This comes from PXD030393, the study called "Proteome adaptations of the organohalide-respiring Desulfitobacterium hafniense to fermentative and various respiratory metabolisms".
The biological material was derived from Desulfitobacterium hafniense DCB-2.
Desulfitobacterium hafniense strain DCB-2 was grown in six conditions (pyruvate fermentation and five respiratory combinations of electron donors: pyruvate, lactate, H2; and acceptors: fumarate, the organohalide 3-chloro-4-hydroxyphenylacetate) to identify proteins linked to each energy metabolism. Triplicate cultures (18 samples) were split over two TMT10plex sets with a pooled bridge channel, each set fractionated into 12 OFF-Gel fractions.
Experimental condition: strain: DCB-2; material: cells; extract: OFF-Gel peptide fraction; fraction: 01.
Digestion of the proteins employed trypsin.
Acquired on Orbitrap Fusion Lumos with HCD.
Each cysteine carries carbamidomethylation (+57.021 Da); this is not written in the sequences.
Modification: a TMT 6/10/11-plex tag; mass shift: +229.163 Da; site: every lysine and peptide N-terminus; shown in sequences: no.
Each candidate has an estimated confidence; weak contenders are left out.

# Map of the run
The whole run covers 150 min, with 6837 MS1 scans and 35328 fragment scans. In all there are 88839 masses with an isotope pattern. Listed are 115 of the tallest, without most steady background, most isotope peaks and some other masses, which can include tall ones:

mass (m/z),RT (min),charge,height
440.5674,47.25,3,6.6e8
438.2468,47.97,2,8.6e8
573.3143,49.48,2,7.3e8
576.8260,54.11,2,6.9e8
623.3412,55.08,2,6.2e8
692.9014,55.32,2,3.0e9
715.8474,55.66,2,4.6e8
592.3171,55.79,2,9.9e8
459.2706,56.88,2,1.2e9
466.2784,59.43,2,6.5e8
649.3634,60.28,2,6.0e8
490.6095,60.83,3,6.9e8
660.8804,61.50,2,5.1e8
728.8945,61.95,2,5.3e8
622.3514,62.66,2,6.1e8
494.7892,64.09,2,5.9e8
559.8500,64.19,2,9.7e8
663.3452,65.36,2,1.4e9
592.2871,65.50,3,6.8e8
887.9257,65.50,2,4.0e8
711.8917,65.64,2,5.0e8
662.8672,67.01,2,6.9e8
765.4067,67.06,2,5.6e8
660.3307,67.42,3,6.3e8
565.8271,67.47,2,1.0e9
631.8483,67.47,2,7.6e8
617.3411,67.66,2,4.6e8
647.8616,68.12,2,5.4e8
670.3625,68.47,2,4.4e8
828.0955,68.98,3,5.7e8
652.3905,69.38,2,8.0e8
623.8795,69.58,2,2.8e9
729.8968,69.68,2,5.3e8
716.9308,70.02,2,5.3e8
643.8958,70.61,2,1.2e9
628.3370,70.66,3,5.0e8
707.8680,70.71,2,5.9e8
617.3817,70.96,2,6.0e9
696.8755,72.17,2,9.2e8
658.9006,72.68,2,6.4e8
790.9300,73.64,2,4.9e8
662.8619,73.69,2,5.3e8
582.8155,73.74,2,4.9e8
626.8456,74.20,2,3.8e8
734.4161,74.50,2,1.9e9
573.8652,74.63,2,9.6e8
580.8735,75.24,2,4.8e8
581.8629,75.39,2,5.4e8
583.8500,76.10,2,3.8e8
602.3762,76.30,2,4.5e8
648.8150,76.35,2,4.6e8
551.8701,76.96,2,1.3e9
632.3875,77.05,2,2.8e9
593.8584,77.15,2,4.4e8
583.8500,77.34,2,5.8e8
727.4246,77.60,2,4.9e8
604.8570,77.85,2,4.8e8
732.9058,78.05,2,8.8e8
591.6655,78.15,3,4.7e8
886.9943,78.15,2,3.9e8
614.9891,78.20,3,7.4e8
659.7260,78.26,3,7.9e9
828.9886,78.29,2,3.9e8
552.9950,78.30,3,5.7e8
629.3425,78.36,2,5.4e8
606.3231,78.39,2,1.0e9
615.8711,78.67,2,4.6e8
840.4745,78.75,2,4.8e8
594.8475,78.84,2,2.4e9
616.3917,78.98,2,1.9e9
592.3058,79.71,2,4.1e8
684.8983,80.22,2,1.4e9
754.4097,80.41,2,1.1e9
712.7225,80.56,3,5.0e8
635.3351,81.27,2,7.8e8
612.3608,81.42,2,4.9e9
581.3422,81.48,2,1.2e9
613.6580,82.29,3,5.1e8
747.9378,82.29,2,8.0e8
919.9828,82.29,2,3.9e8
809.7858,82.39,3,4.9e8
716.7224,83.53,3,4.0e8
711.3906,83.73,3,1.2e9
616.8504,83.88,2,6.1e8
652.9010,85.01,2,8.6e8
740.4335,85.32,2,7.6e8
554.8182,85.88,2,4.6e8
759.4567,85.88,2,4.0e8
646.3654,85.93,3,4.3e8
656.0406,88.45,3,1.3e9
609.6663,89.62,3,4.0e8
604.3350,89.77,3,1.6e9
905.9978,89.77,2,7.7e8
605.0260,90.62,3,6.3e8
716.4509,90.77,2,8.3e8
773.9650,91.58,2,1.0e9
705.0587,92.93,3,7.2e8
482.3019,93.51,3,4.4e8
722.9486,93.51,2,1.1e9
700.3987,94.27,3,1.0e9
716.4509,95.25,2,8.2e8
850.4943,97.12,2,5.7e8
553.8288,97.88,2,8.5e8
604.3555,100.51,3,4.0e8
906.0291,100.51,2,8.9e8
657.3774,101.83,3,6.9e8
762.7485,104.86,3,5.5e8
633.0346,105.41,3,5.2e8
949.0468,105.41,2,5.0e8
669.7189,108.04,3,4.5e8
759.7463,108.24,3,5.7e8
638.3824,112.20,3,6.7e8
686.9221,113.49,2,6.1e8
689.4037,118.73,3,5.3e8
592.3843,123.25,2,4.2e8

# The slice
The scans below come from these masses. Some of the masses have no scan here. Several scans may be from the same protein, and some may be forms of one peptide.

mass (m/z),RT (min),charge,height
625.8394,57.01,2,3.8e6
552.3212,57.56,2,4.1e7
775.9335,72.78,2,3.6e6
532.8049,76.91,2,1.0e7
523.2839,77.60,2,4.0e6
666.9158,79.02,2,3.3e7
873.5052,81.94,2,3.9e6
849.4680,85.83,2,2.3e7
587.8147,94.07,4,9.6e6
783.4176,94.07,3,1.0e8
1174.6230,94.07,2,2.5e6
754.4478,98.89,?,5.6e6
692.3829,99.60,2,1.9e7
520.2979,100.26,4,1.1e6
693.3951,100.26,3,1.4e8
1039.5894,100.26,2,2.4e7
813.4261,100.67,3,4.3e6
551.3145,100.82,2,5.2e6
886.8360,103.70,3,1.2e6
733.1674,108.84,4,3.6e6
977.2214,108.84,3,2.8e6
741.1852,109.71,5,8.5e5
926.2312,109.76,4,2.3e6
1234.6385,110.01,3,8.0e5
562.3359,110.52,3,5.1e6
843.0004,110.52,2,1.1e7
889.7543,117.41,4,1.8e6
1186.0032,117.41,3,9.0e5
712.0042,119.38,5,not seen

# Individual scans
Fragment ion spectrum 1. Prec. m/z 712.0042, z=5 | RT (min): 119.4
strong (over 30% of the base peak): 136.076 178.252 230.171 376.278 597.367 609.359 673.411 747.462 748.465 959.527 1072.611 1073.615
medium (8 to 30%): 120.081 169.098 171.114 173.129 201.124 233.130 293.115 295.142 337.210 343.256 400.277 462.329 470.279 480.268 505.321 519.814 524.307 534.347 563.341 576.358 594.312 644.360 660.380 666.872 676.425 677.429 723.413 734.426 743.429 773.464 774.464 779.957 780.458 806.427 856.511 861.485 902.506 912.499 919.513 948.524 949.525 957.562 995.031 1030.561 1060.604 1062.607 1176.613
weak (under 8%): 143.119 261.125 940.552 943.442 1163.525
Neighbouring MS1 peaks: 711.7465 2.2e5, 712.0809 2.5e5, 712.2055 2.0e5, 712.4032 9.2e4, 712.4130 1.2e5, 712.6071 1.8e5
Interpretation: GQTQVLTVATLGAVGDEQILDGLGLEESKR (90%)
Source protein: Polyribonucleotide nucleotidyltransferase (pnp, B8FR00)
Peak labels:
y7++ 524.307
y9++ 609.359
y10++ 666.872
y11++ 723.413
y12++ 779.957
b4 644.360
b5 743.429
b6 856.511
b7 957.562
intact tag 230.171
y12++ 13C 780.458

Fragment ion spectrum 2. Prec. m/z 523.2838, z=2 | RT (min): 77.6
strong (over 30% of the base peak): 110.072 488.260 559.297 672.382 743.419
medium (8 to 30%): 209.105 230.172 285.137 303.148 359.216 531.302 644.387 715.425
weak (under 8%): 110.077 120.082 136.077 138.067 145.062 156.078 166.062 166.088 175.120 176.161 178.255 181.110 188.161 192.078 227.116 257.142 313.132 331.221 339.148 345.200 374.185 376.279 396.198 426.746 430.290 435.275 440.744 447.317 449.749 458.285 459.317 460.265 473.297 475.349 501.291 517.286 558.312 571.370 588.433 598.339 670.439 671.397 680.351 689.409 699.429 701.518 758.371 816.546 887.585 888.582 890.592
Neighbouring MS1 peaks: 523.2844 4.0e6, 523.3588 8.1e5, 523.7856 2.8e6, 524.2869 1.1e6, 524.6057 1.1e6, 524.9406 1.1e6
Interpretation: EEALAHF (95%)
Source protein: Polyribonucleotide nucleotidyltransferase (pnp, B8FR00)
Peak labels:
y1 166.088
y2 303.148
y3 374.185
y5 558.312
b1 359.216
b2 488.260
b3 559.297
b4 672.382
b5 743.419
b6++ 440.744
y2-H2O 285.137
a1 331.221
a2 460.265
a3 531.302
a4 644.387
a5 715.425
int(AH-CO) 181.110
int(AH) 209.105
immonium H 110.072
immonium F 120.082
intact tag 230.172

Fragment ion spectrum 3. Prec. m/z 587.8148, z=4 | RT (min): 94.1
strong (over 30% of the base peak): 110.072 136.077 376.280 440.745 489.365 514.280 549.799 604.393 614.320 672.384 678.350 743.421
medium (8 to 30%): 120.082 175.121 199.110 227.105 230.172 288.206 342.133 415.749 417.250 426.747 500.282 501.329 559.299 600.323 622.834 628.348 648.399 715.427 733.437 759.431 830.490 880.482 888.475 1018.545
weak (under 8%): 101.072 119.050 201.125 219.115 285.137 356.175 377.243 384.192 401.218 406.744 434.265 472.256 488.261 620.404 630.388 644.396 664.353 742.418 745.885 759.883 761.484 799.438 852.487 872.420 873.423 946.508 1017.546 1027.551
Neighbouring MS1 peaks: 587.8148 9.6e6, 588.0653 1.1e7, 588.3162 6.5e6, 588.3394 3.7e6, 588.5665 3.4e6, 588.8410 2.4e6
Against scan 2, this peptide measures about 1302.68 Da heavier. Shared peaks include that scan's b2, b3, b4, b5 and b6++.
Interpretation: EEALAHFAEQYPEDLK (99%)
Source protein: Polyribonucleotide nucleotidyltransferase (pnp, B8FR00)
Peak labels:
y1 376.280
y2 489.365
y3 604.393
y4 733.437
y5 830.490
y5++ 415.749
b2 488.261
b3 559.299
b4 672.384
b5 743.421
b6 880.482
b6++ 440.745
b7 1027.551
b7++ 514.280
b8++ 549.799
b9++ 614.320
b10++ 678.350
b11++ 759.883
y4-H2O 715.427
y5-H2O++ 406.744
a6 852.487
int(PE-CO) 199.110
int(FA) 219.115
int(PE) 227.105
int(HF) 285.137
int(PED) 342.133
int(AHF) 356.175
immonium Q 101.072
immonium H 110.072
immonium F 120.082
immonium Y 136.077
intact tag 230.172
Apparently also in the isolation window: FGPLDELR [z=2] - y1 175.121, y2 288.206, y3 417.250, b2 434.265, y6 742.418, b5 759.431, y7 799.438, b6 888.475

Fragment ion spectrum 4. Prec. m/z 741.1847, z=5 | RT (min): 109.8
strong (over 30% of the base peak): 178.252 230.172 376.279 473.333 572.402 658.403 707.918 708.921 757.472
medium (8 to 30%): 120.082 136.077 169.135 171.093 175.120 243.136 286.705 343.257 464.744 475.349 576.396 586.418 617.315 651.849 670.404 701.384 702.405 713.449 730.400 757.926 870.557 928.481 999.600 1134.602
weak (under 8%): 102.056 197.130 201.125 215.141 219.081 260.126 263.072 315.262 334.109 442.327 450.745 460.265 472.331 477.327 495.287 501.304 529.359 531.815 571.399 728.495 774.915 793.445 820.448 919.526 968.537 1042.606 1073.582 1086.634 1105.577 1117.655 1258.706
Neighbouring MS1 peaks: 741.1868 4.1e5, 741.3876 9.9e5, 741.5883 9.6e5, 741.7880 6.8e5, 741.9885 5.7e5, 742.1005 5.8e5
Interpretation: LVSEVLESNGSSSM[+15.9949]ASVCGSTLSLM[+15.9949]DAGVPVK (90%)
Source protein: Polyribonucleotide nucleotidyltransferase (pnp, B8FR00)
Peak labels:
y1 376.279
y2 475.349
y3 572.402
y3++ 286.705
y5 728.495
b1 343.257
b2 442.327
b3 529.359
b4 658.403
b5 757.472
b6 870.557
b7 999.600
b8 1086.634
a1 315.262
int(M[+15.9949]DA) 334.109
immonium E 102.056
intact tag 230.172

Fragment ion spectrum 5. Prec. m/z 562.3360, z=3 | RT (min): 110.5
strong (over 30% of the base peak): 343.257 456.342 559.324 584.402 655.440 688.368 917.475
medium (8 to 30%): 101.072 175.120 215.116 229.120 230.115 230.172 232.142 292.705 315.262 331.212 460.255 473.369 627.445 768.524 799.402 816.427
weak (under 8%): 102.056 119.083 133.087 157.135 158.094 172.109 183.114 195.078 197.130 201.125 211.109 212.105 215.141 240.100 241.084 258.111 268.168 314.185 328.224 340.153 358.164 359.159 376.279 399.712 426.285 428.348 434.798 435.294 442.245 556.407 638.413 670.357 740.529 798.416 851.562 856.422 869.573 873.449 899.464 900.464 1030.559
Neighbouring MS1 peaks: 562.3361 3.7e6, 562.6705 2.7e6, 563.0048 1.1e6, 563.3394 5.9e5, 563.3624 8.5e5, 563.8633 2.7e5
Interpretation: IIQALTQEVEVGR (99%)
Source protein: Polyribonucleotide nucleotidyltransferase (pnp, B8FR00)
Peak labels:
y1 175.120
y2 232.142
y3 331.212
y4 460.255
y5 559.324
y6 688.368
y7 816.427
y8 917.475
y9 1030.559
b1 343.257
b2 456.342
b3 584.402
b4 655.440
b5 768.524
b6 869.573
y1-NH3 158.094
y2-NH3 215.116
y3-NH3 314.185
y4-H2O 442.245
y6-H2O 670.357
y7-H2O 798.416
y7-NH3 799.402
y7-H2O++ 399.712
y8-H2O 899.464
b4-NH3 638.413
b6-H2O 851.562
a1 315.262
a2 428.348
a3 556.407
a4 627.445
a5 740.529
int(LT-H2O) 197.130
int(EV-CO) 201.125
int(EV-H2O) 211.109
int(TQ-H2O) 212.105
int(LT) 215.141
int(EV) 229.120
int(TQ) 230.115
int(QE-H2O) 240.100
int(QE) 258.111
int(EVE-H2O) 340.153
int(EVE) 358.164
int(TQE) 359.159
immonium Q 101.072
immonium E 102.056
intact tag 230.172
y8-H2O 13C 900.464

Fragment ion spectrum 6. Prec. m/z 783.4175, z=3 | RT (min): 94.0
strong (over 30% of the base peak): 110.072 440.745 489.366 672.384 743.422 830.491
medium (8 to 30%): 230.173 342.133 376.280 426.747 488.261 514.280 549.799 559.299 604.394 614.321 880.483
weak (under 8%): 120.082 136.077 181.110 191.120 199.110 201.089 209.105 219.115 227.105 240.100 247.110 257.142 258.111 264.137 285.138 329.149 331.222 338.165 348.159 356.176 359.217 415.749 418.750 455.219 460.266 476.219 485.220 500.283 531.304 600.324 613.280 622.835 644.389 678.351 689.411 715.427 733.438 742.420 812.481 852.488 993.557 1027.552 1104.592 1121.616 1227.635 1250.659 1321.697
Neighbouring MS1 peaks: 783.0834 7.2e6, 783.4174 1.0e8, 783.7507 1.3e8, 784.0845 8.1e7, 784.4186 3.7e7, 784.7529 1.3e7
The same neutral mass as scan 3, in a different charge state and at about the same time. Recurring here: scan 3's b9++, b10++, y1, y2, y3, y4, y5 and y5++.
Interpretation: EEALAHFAEQYPEDLK (99%)
Source protein: Polyribonucleotide nucleotidyltransferase (pnp, B8FR00)
Peak labels:
y1 376.280
y2 489.366
y3 604.394
y4 733.438
y5 830.491
y5++ 415.749
y6 993.557
y7 1121.616
y8 1250.659
y9 1321.697
b1 359.217
b2 488.261
b3 559.299
b4 672.384
b5 743.422
b6 880.483
b6++ 440.745
b7 1027.552
b7++ 514.280
b8++ 549.799
b9 1227.635
b9++ 614.321
b10++ 678.351
y4-H2O 715.427
y5-H2O 812.481
y7-NH3 1104.592
a1 331.222
a2 460.266
a3 531.304
a4 644.389
a6 852.488
int(AH-CO) 181.110
int(FA-CO) 191.120
int(PE-CO) 199.110
int(EA) 201.089
int(AH) 209.105
int(FA) 219.115
int(PE) 227.105
int(EQ-H2O) 240.100
int(HF-CO) 257.142
int(EQ) 258.111
int(HF) 285.138
int(AEQ) 329.149
int(PED) 342.133
int(FAE) 348.159
int(AHF) 356.176
int(PEDL) 455.219
int(FAEQ) 476.219
int(HFAE) 485.220
immonium H 110.072
immonium F 120.082
immonium Y 136.077
intact tag 230.173

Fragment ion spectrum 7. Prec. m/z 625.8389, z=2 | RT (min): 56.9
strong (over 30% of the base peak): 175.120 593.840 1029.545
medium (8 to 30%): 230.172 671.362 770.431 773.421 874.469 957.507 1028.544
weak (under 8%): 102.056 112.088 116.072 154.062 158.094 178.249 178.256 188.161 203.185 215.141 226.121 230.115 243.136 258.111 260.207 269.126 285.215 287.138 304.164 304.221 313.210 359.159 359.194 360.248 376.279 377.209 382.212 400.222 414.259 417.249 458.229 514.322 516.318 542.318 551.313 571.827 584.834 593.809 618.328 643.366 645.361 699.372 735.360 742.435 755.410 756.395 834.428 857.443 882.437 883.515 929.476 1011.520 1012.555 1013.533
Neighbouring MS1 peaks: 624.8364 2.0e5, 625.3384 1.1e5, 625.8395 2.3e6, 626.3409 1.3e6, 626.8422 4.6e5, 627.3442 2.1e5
Interpretation: M[+15.9949]TQEVLER (99%)
Source protein: Polyribonucleotide nucleotidyltransferase (pnp, B8FR00)
Peak labels:
y1 175.120
y2 304.164
y3 417.249
y4 516.318
y5 645.361
y6 773.421
y7 874.469
b1 377.209
b4 735.360
b5 834.428
y1-NH3 158.094
y2-NH3 287.138
y3-NH3 400.222
y6-H2O 755.410
y6-NH3 756.395
y7-NH3 857.443
b2-CH4SO 414.259
b3-CH4SO 542.318
b4-CH4SO 671.362
b5-CH4SO 770.431
b6-CH4SO 883.515
b7-CH4SO 1012.555
prec-CH4SO++ 593.840
int(TQE) 359.159
int(TQEV) 458.229
immonium E 102.056
immonium R-NH3 112.088
intact tag 230.172

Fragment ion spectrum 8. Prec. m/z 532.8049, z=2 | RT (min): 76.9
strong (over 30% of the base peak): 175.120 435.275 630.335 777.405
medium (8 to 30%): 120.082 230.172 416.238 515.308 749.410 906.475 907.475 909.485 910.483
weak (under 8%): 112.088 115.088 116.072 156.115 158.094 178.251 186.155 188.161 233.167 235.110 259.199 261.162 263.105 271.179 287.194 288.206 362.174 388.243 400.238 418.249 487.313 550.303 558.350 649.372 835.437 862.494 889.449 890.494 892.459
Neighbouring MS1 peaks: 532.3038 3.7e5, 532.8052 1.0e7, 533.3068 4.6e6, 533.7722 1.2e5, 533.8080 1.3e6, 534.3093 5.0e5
Interpretation: GEVDFIR (99%)
Source protein: Segregation and condensation protein B (scpB, B8FPL0)
Peak labels:
y1 175.120
y2 288.206
y3 435.275
y4 550.303
y5 649.372
b1 287.194
b2 416.238
b3 515.308
b4 630.335
b5 777.405
b6 890.494
y1-NH3 158.094
y2-NH3 271.179
y3-NH3 418.249
a1 259.199
a2 388.243
a3 487.313
a5 749.410
a6 862.494
int(FI-CO) 233.167
int(DF-CO) 235.110
int(FI) 261.162
int(DF) 263.105
int(VDF) 362.174
immonium R-NH3 112.088
immonium F 120.082
intact tag 230.172

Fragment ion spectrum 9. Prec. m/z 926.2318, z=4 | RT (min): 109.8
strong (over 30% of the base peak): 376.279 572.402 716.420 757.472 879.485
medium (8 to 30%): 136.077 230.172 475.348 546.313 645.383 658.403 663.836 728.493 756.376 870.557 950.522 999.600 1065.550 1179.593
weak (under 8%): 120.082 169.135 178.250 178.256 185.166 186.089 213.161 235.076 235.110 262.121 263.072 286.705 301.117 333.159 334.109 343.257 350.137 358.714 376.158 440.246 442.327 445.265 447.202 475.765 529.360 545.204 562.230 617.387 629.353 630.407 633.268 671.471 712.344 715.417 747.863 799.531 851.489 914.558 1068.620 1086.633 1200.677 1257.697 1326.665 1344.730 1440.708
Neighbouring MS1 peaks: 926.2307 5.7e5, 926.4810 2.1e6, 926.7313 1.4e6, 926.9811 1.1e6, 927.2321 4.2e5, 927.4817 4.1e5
The same neutral mass as scan 4, in a different charge state and at about the same time. Recurring here: scan 4's b6, b7, b8, y1, y2, y3, y3++ and y5.
Interpretation: LVSEVLESNGSSSM[+15.9949]ASVCGSTLSLM[+15.9949]DAGVPVK (99%)
Source protein: Polyribonucleotide nucleotidyltransferase (pnp, B8FR00)
Peak labels:
y1 376.279
y2 475.348
y3 572.402
y3++ 286.705
y4 671.471
y5 728.493
y6 799.531
y7 914.558
y21++ 1179.593
b1 343.257
b2 442.327
b3 529.360
b4 658.403
b5 757.472
b6 870.557
b7 999.600
b8 1086.633
b9 1200.677
b10 1257.697
b11 1344.730
b8-H2O 1068.620
a4 630.407
int(VL-CO) 185.166
int(VL) 213.161
int(SM[+15.9949]) 235.076
int(M[+15.9949]D) 263.072
int(M[+15.9949]DA) 334.109
int(LM[+15.9949]D) 376.158
intact tag 230.172

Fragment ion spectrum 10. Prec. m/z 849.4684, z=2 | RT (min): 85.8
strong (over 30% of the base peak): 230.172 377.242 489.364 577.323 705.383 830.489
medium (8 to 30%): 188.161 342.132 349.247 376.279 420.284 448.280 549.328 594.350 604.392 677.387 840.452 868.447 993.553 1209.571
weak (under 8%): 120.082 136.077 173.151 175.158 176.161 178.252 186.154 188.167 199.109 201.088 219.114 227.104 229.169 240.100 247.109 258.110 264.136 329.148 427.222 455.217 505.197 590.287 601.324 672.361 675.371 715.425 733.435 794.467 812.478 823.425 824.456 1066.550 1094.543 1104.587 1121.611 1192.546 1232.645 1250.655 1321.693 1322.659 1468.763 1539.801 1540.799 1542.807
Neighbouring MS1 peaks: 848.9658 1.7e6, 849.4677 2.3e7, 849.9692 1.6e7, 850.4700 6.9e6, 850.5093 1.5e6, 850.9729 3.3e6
Compared with scan 3, the neutral mass is about 650.31 Da lighter. The peaks in common include scan 3's y1, y2, y3, y4 and y5. Shifted by that mass: scan 3's b7 to 377.242 (b1 here).
Interpretation: FAEQYPEDLK (99%)
Source protein: Polyribonucleotide nucleotidyltransferase (pnp, B8FR00)
Peak labels:
y1 376.279
y2 489.364
y3 604.392
y4 733.435
y5 830.489
y6 993.553
y7 1121.611
y8 1250.655
y9 1321.693
b1 377.242
b2 448.280
b3 577.323
b4 705.383
b5 868.447
b7 1094.543
b8 1209.571
b9 1322.659
y4-H2O 715.425
y5-H2O 812.478
y7-NH3 1104.587
y8-H2O 1232.645
b8-NH3 1192.546
a1 349.247
a2 420.284
a3 549.328
a4 677.387
a5 840.452
a7 1066.550
int(PE-CO) 199.109
int(AE) 201.088
int(PE) 227.104
int(EQ-H2O) 240.100
int(EQ) 258.110
int(AEQ) 329.148
int(PED) 342.132
int(PEDL) 455.217
int(YPED) 505.197
immonium F 120.082
immonium Y 136.077
intact tag 230.172

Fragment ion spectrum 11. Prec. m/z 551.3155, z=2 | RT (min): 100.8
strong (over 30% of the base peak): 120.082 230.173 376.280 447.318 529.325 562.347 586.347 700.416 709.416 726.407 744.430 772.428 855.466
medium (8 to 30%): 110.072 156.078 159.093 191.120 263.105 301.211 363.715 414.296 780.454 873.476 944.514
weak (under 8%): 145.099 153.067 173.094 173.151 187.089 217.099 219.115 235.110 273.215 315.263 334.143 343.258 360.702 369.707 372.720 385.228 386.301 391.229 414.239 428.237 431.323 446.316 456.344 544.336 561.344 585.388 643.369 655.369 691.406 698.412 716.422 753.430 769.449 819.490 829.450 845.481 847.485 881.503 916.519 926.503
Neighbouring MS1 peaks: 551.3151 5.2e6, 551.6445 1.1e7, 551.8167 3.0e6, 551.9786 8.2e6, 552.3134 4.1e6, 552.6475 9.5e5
Interpretation: ILEDFVH (60%)
Source protein: Polyribonucleotide nucleotidyltransferase (pnp, B8FR00), if the peptide is right
Peak labels:
y1 156.078
b1 343.258
b2 456.344
b3 585.388
b4 700.416
b5 847.485
a1 315.263
a5 819.490
immonium H 110.072
immonium F 120.082
intact tag 230.173

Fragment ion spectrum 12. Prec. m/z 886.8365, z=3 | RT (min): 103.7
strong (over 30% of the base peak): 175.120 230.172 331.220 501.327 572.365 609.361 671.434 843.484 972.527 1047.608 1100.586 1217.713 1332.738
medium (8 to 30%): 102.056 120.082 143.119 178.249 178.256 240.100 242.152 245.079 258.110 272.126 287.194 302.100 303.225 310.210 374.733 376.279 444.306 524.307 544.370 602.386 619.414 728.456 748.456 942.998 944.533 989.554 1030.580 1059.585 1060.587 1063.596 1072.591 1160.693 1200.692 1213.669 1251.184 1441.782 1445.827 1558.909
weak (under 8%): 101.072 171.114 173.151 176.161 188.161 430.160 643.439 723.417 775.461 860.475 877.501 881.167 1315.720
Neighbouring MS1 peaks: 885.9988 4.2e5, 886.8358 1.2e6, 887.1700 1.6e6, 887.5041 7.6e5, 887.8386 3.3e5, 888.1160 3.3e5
Relative to scan 1, the neutral mass is about 897.50 Da lighter. Recurring here: that scan's y7++, y9++ and y11++.
Interpretation: TLGAVGDEQILDGLGLEESKR (99%)
Source protein: Polyribonucleotide nucleotidyltransferase (pnp, B8FR00)
Peak labels:
y1 175.120
y3 619.414
y3++ 310.210
y4 748.456
y4++ 374.733
y5 877.501
y7 1047.608
y7++ 524.307
y8 1160.693
y9 1217.713
y9++ 609.361
y10 1332.738
y11 1445.827
y11++ 723.417
y12 1558.909
b1 331.220
b2 444.306
b3 501.327
b4 572.365
b5 671.434
b6 728.456
b7 843.484
b8 972.527
b9 1100.586
b10 1213.669
b12 1441.782
y3-NH3 602.386
y5-NH3 860.475
y7-NH3 1030.580
y9-NH3 1200.692
y10-NH3 1315.720
a1 303.225
a4 544.370
a5 643.439
a8 944.533
a9 1072.591
prec-NH3+++ 881.167
int(LG-CO) 143.119
int(LG) 171.114
int(EQ-H2O) 240.100
int(QI) 242.152
int(DE) 245.079
int(EQ) 258.110
int(VGD) 272.126
int(GDE) 302.100
int(GDEQ) 430.160
immonium Q 101.072
immonium E 102.056
intact tag 230.172

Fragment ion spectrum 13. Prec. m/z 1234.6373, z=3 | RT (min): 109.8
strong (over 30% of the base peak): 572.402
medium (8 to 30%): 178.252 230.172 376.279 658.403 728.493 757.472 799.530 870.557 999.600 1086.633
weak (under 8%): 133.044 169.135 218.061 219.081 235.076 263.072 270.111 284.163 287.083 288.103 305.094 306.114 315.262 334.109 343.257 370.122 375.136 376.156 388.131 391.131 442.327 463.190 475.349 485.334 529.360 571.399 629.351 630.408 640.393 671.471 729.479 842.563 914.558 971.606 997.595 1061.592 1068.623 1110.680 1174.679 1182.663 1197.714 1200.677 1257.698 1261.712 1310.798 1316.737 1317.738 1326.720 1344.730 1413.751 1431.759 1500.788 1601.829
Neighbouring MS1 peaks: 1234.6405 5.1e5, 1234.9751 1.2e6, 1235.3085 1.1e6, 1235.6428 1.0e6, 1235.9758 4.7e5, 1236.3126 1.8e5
Same neutral mass as scan 4, at another charge and at about the same time. Recurring here: that scan's b5, b6, b7, b8, y1, y2, y3 and y5.
Interpretation: LVSEVLESNGSSSM[+15.9949]ASVCGSTLSLM[+15.9949]DAGVPVK (99%)
Source protein: Polyribonucleotide nucleotidyltransferase (pnp, B8FR00)
Peak labels:
y1 376.279
y2 475.349
y3 572.402
y4 671.471
y5 728.493
y6 799.530
y7 914.558
y8 1061.592
y9 1174.679
y10 1261.712
b1 343.257
b2 442.327
b3 529.360
b4 658.403
b5 757.472
b6 870.557
b7 999.600
b8 1086.633
b9 1200.677
b10 1257.698
b11 1344.730
b12 1431.759
y8-CH4SO 997.595
y9-CH4SO 1110.680
y10-CH4SO 1197.714
y11-CH4SO 1310.798
b4-H2O 640.393
b8-H2O 1068.623
b9-H2O 1182.663
b11-H2O 1326.720
b12-H2O 1413.751
b13-H2O 1500.788
b14-CH4SO 1601.829
a1 315.262
a4 630.408
a5 729.479
a6 842.563
a7 971.606
a11 1316.737
int(CG) 218.061
int(M[+15.9949]A) 219.081
int(SM[+15.9949]) 235.076
int(M[+15.9949]D) 263.072
int(CGS-H2O) 287.083
int(SM[+15.9949]A-H2O) 288.103
int(CGS) 305.094
int(SM[+15.9949]A) 306.114
int(M[+15.9949]DA) 334.109
int(LM[+15.9949]D) 376.156
int(M[+15.9949]DAG) 391.131
int(SLM[+15.9949]D) 463.190
immonium C(cam) 133.044
intact tag 230.172
a11 13C 1317.738

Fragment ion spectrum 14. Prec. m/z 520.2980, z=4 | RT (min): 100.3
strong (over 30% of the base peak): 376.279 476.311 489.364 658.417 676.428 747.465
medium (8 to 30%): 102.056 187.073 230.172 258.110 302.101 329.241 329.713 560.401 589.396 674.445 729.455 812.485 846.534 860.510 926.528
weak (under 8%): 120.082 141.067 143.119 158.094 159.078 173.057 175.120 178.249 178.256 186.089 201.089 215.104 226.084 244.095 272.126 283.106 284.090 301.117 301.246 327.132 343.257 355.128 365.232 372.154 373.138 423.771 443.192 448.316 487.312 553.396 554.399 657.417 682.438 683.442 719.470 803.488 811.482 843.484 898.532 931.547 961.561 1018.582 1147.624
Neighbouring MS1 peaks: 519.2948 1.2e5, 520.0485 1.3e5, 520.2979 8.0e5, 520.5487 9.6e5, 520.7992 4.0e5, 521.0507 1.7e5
Interpretation: VFISAVDGEAGENALK (99%)
Source protein: Polyribonucleotide nucleotidyltransferase (pnp, B8FR00)
Peak labels:
y1 376.279
y2 489.364
y3 560.401
y4 674.445
y5 803.488
y6 860.510
y7 931.547
b1 329.241
b2 476.311
b3 589.396
b4 676.428
b5 747.465
b6 846.534
b7 961.561
b8 1018.582
b9 1147.624
y4-NH3 657.417
y6-NH3 843.484
b4-H2O 658.417
b5-H2O 729.455
a1 301.246
a2 448.316
a5 719.470
int(SA-H2O) 141.067
int(NA-CO) 158.094
int(SA) 159.078
int(DG) 173.057
int(NA) 186.089
int(GE) 187.073
int(EA) 201.089
int(VD) 215.104
int(EN-H2O) 226.084
int(EN) 244.095
int(GEA) 258.110
int(VDG) 272.126
int(GEN-H2O) 283.106
int(DGE-H2O) 284.090
int(GEN) 301.117
int(DGE) 302.101
int(AGEN) 372.154
int(DGEA) 373.138
immonium E 102.056
immonium F 120.082
intact tag 230.172

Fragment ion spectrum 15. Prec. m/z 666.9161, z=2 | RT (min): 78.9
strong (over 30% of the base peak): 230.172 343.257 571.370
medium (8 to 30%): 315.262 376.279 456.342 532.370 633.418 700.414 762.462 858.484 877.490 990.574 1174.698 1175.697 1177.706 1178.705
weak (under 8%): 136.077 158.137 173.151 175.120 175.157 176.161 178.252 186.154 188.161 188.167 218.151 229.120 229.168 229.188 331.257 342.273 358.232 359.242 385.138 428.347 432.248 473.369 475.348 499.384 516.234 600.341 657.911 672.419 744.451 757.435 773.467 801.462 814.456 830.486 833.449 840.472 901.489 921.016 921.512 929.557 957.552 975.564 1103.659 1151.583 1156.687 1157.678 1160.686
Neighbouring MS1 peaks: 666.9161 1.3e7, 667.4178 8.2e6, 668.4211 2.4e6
Interpretation: IIDETGVK (99%)
Source protein: Polyribonucleotide nucleotidyltransferase (pnp, B8FR00)
Peak labels:
y1 376.279
y2 475.348
y3 532.370
y4 633.418
y5 762.462
y6 877.490
y7 990.574
b1 343.257
b2 456.342
b3 571.370
b4 700.414
b5 801.462
b6 858.484
b7 957.552
y5-H2O 744.451
b6-H2O 840.472
a1 315.262
a2 428.347
a4 672.419
a5 773.467
a6 830.486
a7 929.557
prec-H2O++ 657.911
int(ID) 229.120
intact tag 230.172

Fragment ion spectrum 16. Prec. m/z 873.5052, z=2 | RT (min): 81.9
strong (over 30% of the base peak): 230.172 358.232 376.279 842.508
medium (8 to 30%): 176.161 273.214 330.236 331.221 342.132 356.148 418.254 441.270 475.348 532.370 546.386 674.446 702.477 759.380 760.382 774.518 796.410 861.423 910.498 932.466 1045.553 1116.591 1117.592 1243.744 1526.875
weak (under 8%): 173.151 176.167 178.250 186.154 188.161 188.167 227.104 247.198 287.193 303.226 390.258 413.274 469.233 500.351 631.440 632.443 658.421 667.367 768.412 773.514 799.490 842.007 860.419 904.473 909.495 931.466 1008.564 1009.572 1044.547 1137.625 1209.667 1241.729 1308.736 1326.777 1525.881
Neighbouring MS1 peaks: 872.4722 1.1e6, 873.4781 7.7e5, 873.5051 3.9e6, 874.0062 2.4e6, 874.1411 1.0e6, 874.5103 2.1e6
Interpretation: QM[+15.9949]PEEIVQAVK (98%)
Source protein: Polyribonucleotide nucleotidyltransferase (pnp, B8FR00)
Peak labels:
y1 376.279
y2 475.348
y3 546.386
y4 674.446
y5 773.514
y9 1241.729
b1 358.232
b2-CH4SO 441.270
b4-CH4SO 667.367
b5-CH4SO 796.410
b6-CH4SO 909.495
b7-CH4SO 1008.564
a1 330.236
int(PEE) 356.148
int(PEEI) 469.233
intact tag 230.172
Apparently also in the isolation window: TSPEDTAIAVGVK [z=2] - b2 418.254, y3 532.370, y4 631.440, y5 702.477, b5 759.380, b7 931.466, b8 1044.547

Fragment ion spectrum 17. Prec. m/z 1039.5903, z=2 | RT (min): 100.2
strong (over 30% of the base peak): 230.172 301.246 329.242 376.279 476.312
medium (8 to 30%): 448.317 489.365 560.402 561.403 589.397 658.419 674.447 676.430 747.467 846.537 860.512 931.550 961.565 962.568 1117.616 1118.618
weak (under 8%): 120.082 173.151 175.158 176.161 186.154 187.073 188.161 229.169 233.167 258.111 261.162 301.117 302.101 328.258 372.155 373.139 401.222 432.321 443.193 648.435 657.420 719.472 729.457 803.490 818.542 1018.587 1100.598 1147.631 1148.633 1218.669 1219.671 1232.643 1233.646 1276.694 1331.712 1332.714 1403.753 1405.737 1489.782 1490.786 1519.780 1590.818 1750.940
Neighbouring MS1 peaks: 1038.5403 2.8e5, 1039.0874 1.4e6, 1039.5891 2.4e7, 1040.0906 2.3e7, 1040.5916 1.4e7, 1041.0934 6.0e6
The same neutral mass as scan 14, at another charge and at about the same time. Recurring here: that scan's b9, y1, y2, y3, y4, y5, y6 and y7.
Interpretation: VFISAVDGEAGENALK (99%)
Source protein: Polyribonucleotide nucleotidyltransferase (pnp, B8FR00)
Peak labels:
y1 376.279
y2 489.365
y3 560.402
y4 674.447
y5 803.490
y6 860.512
y7 931.550
y9 1117.616
y10 1232.643
y11 1331.712
y13 1489.782
b1 329.242
b2 476.312
b3 589.397
b4 676.430
b5 747.467
b6 846.537
b7 961.565
b8 1018.587
b9 1147.631
b10 1218.669
y4-NH3 657.420
y9-NH3 1100.598
b4-H2O 658.419
b5-H2O 729.457
a1 301.246
a2 448.317
a3 561.403
a4 648.435
a5 719.472
a6 818.542
int(GE) 187.073
int(FI-CO) 233.167
int(GEA) 258.111
int(FI) 261.162
int(GEN) 301.117
int(DGE) 302.101
int(AGEN) 372.155
int(DGEA) 373.139
immonium F 120.082
intact tag 230.172
b7 13C 962.568
y9 13C 1118.618
b9 13C 1148.633
y10 13C 1233.646
y11 13C 1332.714

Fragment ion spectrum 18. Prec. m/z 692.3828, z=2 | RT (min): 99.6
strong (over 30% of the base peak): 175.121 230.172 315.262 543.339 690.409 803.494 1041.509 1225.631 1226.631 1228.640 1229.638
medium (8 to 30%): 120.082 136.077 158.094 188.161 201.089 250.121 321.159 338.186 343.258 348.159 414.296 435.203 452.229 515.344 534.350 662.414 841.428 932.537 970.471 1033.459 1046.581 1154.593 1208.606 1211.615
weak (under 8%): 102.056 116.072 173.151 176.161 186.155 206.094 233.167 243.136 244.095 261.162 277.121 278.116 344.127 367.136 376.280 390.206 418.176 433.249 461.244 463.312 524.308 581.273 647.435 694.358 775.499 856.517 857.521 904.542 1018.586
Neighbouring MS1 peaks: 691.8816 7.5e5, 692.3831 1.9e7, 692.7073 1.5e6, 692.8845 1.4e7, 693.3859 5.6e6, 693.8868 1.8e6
Interpretation: IAEFIENYR (99%)
Source protein: Polyribonucleotide nucleotidyltransferase (pnp, B8FR00)
Peak labels:
y1 175.121
y2 338.186
y3 452.229
y4 581.273
y5 694.358
y6 841.428
y7 970.471
y8 1041.509
b1 343.258
b2 414.296
b3 543.339
b4 690.409
b5 803.494
b6 932.537
b7 1046.581
y1-NH3 158.094
y2-NH3 321.159
y3-NH3 435.203
a1 315.262
a3 515.344
a4 662.414
a5 775.499
a6 904.542
a7 1018.586
int(AE) 201.089
int(FI-CO) 233.167
int(IE) 243.136
int(EN) 244.095
int(NY-CO) 250.121
int(FI) 261.162
int(EF) 277.121
int(NY) 278.116
int(AEF) 348.159
int(EFI) 390.206
int(AEFI) 461.244
immonium E 102.056
immonium F 120.082
immonium Y 136.077
intact tag 230.172

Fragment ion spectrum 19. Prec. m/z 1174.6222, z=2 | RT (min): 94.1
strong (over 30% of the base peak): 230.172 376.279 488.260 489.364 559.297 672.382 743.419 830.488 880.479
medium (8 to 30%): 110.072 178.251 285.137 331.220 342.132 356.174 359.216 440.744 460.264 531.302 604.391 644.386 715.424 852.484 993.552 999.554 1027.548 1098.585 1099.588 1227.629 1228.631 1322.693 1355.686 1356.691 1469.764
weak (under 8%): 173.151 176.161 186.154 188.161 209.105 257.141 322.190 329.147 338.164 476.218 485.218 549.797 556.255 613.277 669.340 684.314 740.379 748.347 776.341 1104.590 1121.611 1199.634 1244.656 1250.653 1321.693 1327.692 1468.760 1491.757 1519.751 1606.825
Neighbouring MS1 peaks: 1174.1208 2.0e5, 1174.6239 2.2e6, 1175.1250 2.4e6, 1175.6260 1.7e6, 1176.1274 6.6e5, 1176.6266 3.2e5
The same neutral mass as scan 3, at another charge and at about the same time. Recurring here: that scan's b5, b6, b7, b8++, y1, y2, y3 and y5.
Interpretation: EEALAHFAEQYPEDLK (99%)
Source protein: Polyribonucleotide nucleotidyltransferase (pnp, B8FR00)
Peak labels:
y1 376.279
y2 489.364
y3 604.391
y5 830.488
y6 993.552
y7 1121.611
y8 1250.653
y9 1321.693
y10 1468.760
b1 359.216
b2 488.260
b3 559.297
b4 672.382
b5 743.419
b6 880.479
b7 1027.548
b8 1098.585
b8++ 549.797
b9 1227.629
b10 1355.686
y4-H2O 715.424
y7-NH3 1104.590
b10-H2O++ 669.340
a1 331.220
a2 460.264
a3 531.302
a4 644.386
a6 852.484
a7 999.554
a9 1199.634
a10 1327.692
int(AH) 209.105
int(HF-CO) 257.141
int(HF) 285.137
int(LAH) 322.190
int(AEQ) 329.147
int(PED) 342.132
int(AHF) 356.174
int(FAEQ) 476.218
int(HFAE) 485.218
immonium H 110.072
intact tag 230.172
b8 13C 1099.588
b9 13C 1228.631
y9 13C 1322.693
b10 13C 1356.691
y10 13C 1469.764

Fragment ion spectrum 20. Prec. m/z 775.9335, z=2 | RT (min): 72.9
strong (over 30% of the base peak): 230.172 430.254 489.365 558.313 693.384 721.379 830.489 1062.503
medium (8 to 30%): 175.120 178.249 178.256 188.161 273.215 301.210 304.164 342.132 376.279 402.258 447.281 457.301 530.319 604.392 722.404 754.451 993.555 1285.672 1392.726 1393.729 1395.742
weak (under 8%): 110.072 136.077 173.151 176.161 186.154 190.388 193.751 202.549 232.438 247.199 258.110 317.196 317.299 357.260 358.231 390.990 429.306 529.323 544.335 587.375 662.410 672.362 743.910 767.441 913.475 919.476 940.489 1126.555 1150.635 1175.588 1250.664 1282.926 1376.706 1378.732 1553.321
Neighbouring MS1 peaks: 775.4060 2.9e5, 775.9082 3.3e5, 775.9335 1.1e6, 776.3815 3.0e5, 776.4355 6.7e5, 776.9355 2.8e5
Against scan 10, this peptide measures about 147.07 Da lighter. Shared peaks include scan 10's y1, y2, y3, y5, y6 and y8. Moved by the same mass: that scan's b2 to 301.210 (b1 here), b3 to 430.254 (b2 here), b4 to 558.313 (b3 here), b5 to 721.379 (b4 here), b8 to 1062.503 (b7 here).
Interpretation: AEQYPEDLK (99%)
Source protein: Polyribonucleotide nucleotidyltransferase (pnp, B8FR00)
Peak labels:
y1 376.279
y2 489.365
y3 604.392
y5 830.489
y6 993.555
y8 1250.664
b1 301.210
b2 430.254
b3 558.313
b4 721.379
b7 1062.503
b8 1175.588
a1 273.215
a2 402.258
a3 530.319
a4 693.384
int(EQ) 258.110
int(PED) 342.132
immonium Y 136.077
intact tag 230.172

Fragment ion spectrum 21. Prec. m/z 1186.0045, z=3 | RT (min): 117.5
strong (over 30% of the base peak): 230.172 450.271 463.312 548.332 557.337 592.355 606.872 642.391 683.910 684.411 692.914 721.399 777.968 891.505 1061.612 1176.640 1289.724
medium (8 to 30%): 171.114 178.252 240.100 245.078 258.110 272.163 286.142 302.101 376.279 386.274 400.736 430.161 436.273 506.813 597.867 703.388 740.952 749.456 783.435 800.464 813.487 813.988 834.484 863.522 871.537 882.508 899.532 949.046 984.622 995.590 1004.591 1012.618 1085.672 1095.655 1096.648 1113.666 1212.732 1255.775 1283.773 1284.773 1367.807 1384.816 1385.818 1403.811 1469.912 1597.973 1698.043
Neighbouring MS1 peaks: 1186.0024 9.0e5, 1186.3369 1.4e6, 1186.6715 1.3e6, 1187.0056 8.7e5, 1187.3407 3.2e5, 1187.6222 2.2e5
Interpretation: RGQTQVLTVATLGAVGDEQILDGLGLEESK (99%)
Source protein: Polyribonucleotide nucleotidyltransferase (pnp, B8FR00)
Peak labels:
y1 376.279
y2 463.312
y3 592.355
y4 721.399
y5 834.484
y6 891.505
y7 1004.591
y8 1061.612
y9 1176.640
y10 1289.724
b1 386.274
b5 800.464
b5++ 400.736
b6 899.532
b6++ 450.271
b7 1012.618
b7++ 506.813
b8 1113.666
b8++ 557.337
b9 1212.732
b9++ 606.872
b10 1283.773
b10++ 642.391
b11 1384.816
b11++ 692.914
b12++ 749.456
b13++ 777.968
b14++ 813.487
b17++ 949.046
y4-H2O 703.388
b5-NH3 783.435
b6-NH3 882.508
b7-NH3 995.590
b8-H2O 1095.655
b8-NH3 1096.648
b8-H2O++ 548.332
b9-H2O++ 597.867
b11-NH3 1367.807
b11-H2O++ 683.910
a6 871.537
a7 984.622
a8 1085.672
a10 1255.775
int(VA) 171.114
int(EQ-H2O) 240.100
int(DE) 245.078
int(EQ) 258.110
int(TVA) 272.163
int(LDG) 286.142
int(GDE) 302.101
int(GDEQ) 430.161
intact tag 230.172
b11-H2O++ 13C 684.411
b10 13C 1284.773
b11 13C 1385.818

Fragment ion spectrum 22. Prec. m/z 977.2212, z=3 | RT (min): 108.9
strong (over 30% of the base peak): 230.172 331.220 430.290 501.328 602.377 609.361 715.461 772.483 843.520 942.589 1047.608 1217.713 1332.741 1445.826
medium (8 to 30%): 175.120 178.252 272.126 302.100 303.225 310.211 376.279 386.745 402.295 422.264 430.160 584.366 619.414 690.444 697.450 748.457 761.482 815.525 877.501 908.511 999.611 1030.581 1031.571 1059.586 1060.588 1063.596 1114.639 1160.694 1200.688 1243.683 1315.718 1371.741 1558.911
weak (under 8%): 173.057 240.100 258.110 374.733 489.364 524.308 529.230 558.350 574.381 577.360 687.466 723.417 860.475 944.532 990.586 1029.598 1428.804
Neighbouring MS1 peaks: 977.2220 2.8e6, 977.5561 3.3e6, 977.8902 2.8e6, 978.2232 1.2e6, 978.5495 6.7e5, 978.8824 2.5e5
Compared with scan 12, this peptide measures about 271.15 Da heavier. Recurring here: scan 12's y7++, y8, y9, y9++, y10, y11, y11++ and y12. Shifted by that mass: that scan's b2 to 715.461 (b5 here), b3 to 772.483 (b6 here), b4 to 843.520 (b7 here), b5 to 942.589 (b8 here), b6 to 999.611 (b9 here).
Interpretation: TVATLGAVGDEQILDGLGLEESKR (99%)
Source protein: Polyribonucleotide nucleotidyltransferase (pnp, B8FR00)
Peak labels:
y1 175.120
y3 619.414
y3++ 310.211
y4 748.457
y4++ 374.733
y5 877.501
y6 990.586
y7 1047.608
y7++ 524.308
y8 1160.694
y9 1217.713
y9++ 609.361
y10 1332.741
y11 1445.826
y11++ 723.417
y12 1558.911
y14++ 908.511
b1 331.220
b2 430.290
b3 501.328
b4 602.377
b5 715.461
b6 772.483
b7 843.520
b8 942.589
b9 999.611
b10 1114.639
b11 1243.683
b12 1371.741
y5-NH3 860.475
y7-H2O 1029.598
y7-NH3 1030.581
y9-NH3 1200.688
y10-NH3 1315.718
y11-NH3 1428.804
b4-H2O 584.366
b5-H2O 697.450
a1 303.225
a2 402.295
a4 574.381
a5 687.466
a7 815.525
int(GD) 173.057
int(EQ-H2O) 240.100
int(EQ) 258.110
int(VGD) 272.126
int(GDE) 302.100
int(GDEQ) 430.160
intact tag 230.172

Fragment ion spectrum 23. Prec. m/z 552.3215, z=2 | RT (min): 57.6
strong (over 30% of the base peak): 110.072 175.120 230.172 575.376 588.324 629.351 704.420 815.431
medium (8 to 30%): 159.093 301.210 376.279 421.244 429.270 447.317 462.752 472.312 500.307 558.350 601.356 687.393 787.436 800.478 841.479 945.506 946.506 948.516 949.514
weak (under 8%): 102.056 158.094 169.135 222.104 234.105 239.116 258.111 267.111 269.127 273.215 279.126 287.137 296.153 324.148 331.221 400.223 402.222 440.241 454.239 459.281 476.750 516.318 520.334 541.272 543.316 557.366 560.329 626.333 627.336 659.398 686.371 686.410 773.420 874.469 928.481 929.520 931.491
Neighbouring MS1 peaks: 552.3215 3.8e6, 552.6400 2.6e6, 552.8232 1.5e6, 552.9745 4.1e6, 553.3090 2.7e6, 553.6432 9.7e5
Against scan 7, this peptide measures about 147.03 Da lighter. The peaks in common include that scan's y1, y4 and y6. Moved by the same mass: scan 7's b4 to 588.324 (b3 here), b5 to 687.393 (b4 here).
Interpretation: TQEVLER (99%)
Source protein: Polyribonucleotide nucleotidyltransferase (pnp, B8FR00)
Peak labels:
y1 175.120
y4 516.318
y6 773.420
b1 331.221
b2 459.281
b3 588.324
b4 687.393
b5 800.478
b6 929.520
y1-NH3 158.094
y2-NH3 287.137
y3-NH3 400.223
a3 560.329
a4 659.398
prec-H2O++ 543.316
immonium E 102.056
intact tag 230.172

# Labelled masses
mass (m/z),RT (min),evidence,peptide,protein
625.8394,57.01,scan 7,M[+15.9949]TQEVLER,pnp
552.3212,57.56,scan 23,TQEVLER,pnp
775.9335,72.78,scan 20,AEQYPEDLK,pnp
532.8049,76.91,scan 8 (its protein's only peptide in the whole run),GEVDFIR,scpB (rests on one peptide)
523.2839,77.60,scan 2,EEALAHF,pnp
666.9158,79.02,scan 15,IIDETGVK,pnp
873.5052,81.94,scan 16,QM[+15.9949]PEEIVQAVK,pnp
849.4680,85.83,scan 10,FAEQYPEDLK,pnp
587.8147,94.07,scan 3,EEALAHFAEQYPEDLK,pnp
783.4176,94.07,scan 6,EEALAHFAEQYPEDLK,pnp
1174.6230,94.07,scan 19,EEALAHFAEQYPEDLK,pnp
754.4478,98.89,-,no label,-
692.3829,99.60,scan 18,IAEFIENYR,pnp
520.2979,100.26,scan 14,VFISAVDGEAGENALK,pnp
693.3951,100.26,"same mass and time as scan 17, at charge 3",VFISAVDGEAGENALK,pnp
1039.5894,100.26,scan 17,VFISAVDGEAGENALK,pnp
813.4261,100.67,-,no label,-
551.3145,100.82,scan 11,ILEDFVH (uncertain),"pnp, if the peptide is right"
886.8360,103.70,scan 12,TLGAVGDEQILDGLGLEESKR,pnp
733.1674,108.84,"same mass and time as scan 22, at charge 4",TVATLGAVGDEQILDGLGLEESKR,pnp
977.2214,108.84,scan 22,TVATLGAVGDEQILDGLGLEESKR,pnp
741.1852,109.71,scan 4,LVSEVLESNGSSSM[+15.9949]ASVCGSTLSLM[+15.9949]DAGVPVK,pnp
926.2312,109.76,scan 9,LVSEVLESNGSSSM[+15.9949]ASVCGSTLSLM[+15.9949]DAGVPVK,pnp
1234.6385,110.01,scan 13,LVSEVLESNGSSSM[+15.9949]ASVCGSTLSLM[+15.9949]DAGVPVK,pnp
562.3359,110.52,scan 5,IIQALTQEVEVGR,pnp
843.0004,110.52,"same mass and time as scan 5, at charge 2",IIQALTQEVEVGR,pnp
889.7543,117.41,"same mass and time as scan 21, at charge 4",RGQTQVLTVATLGAVGDEQILDGLGLEESK,pnp
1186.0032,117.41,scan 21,RGQTQVLTVATLGAVGDEQILDGLGLEESK,pnp
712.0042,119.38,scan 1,GQTQVLTVATLGAVGDEQILDGLGLEESKR,pnp

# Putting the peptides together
- Scans 1, 2, 3, 4, 5, 6, 7, 9, 10, 12, 13, 14, 15, 16, 17, 18, 19, 20, 21, 22 and 23: 16 peptides of Polyribonucleotide nucleotidyltransferase (pnp, B8FR00). These scans cover residues 1-8, 216-224, 243-253, 281-296, 350-380, 432-463, 584-591 and 600-628 of its 723 residues. Scan 11 may belong here too.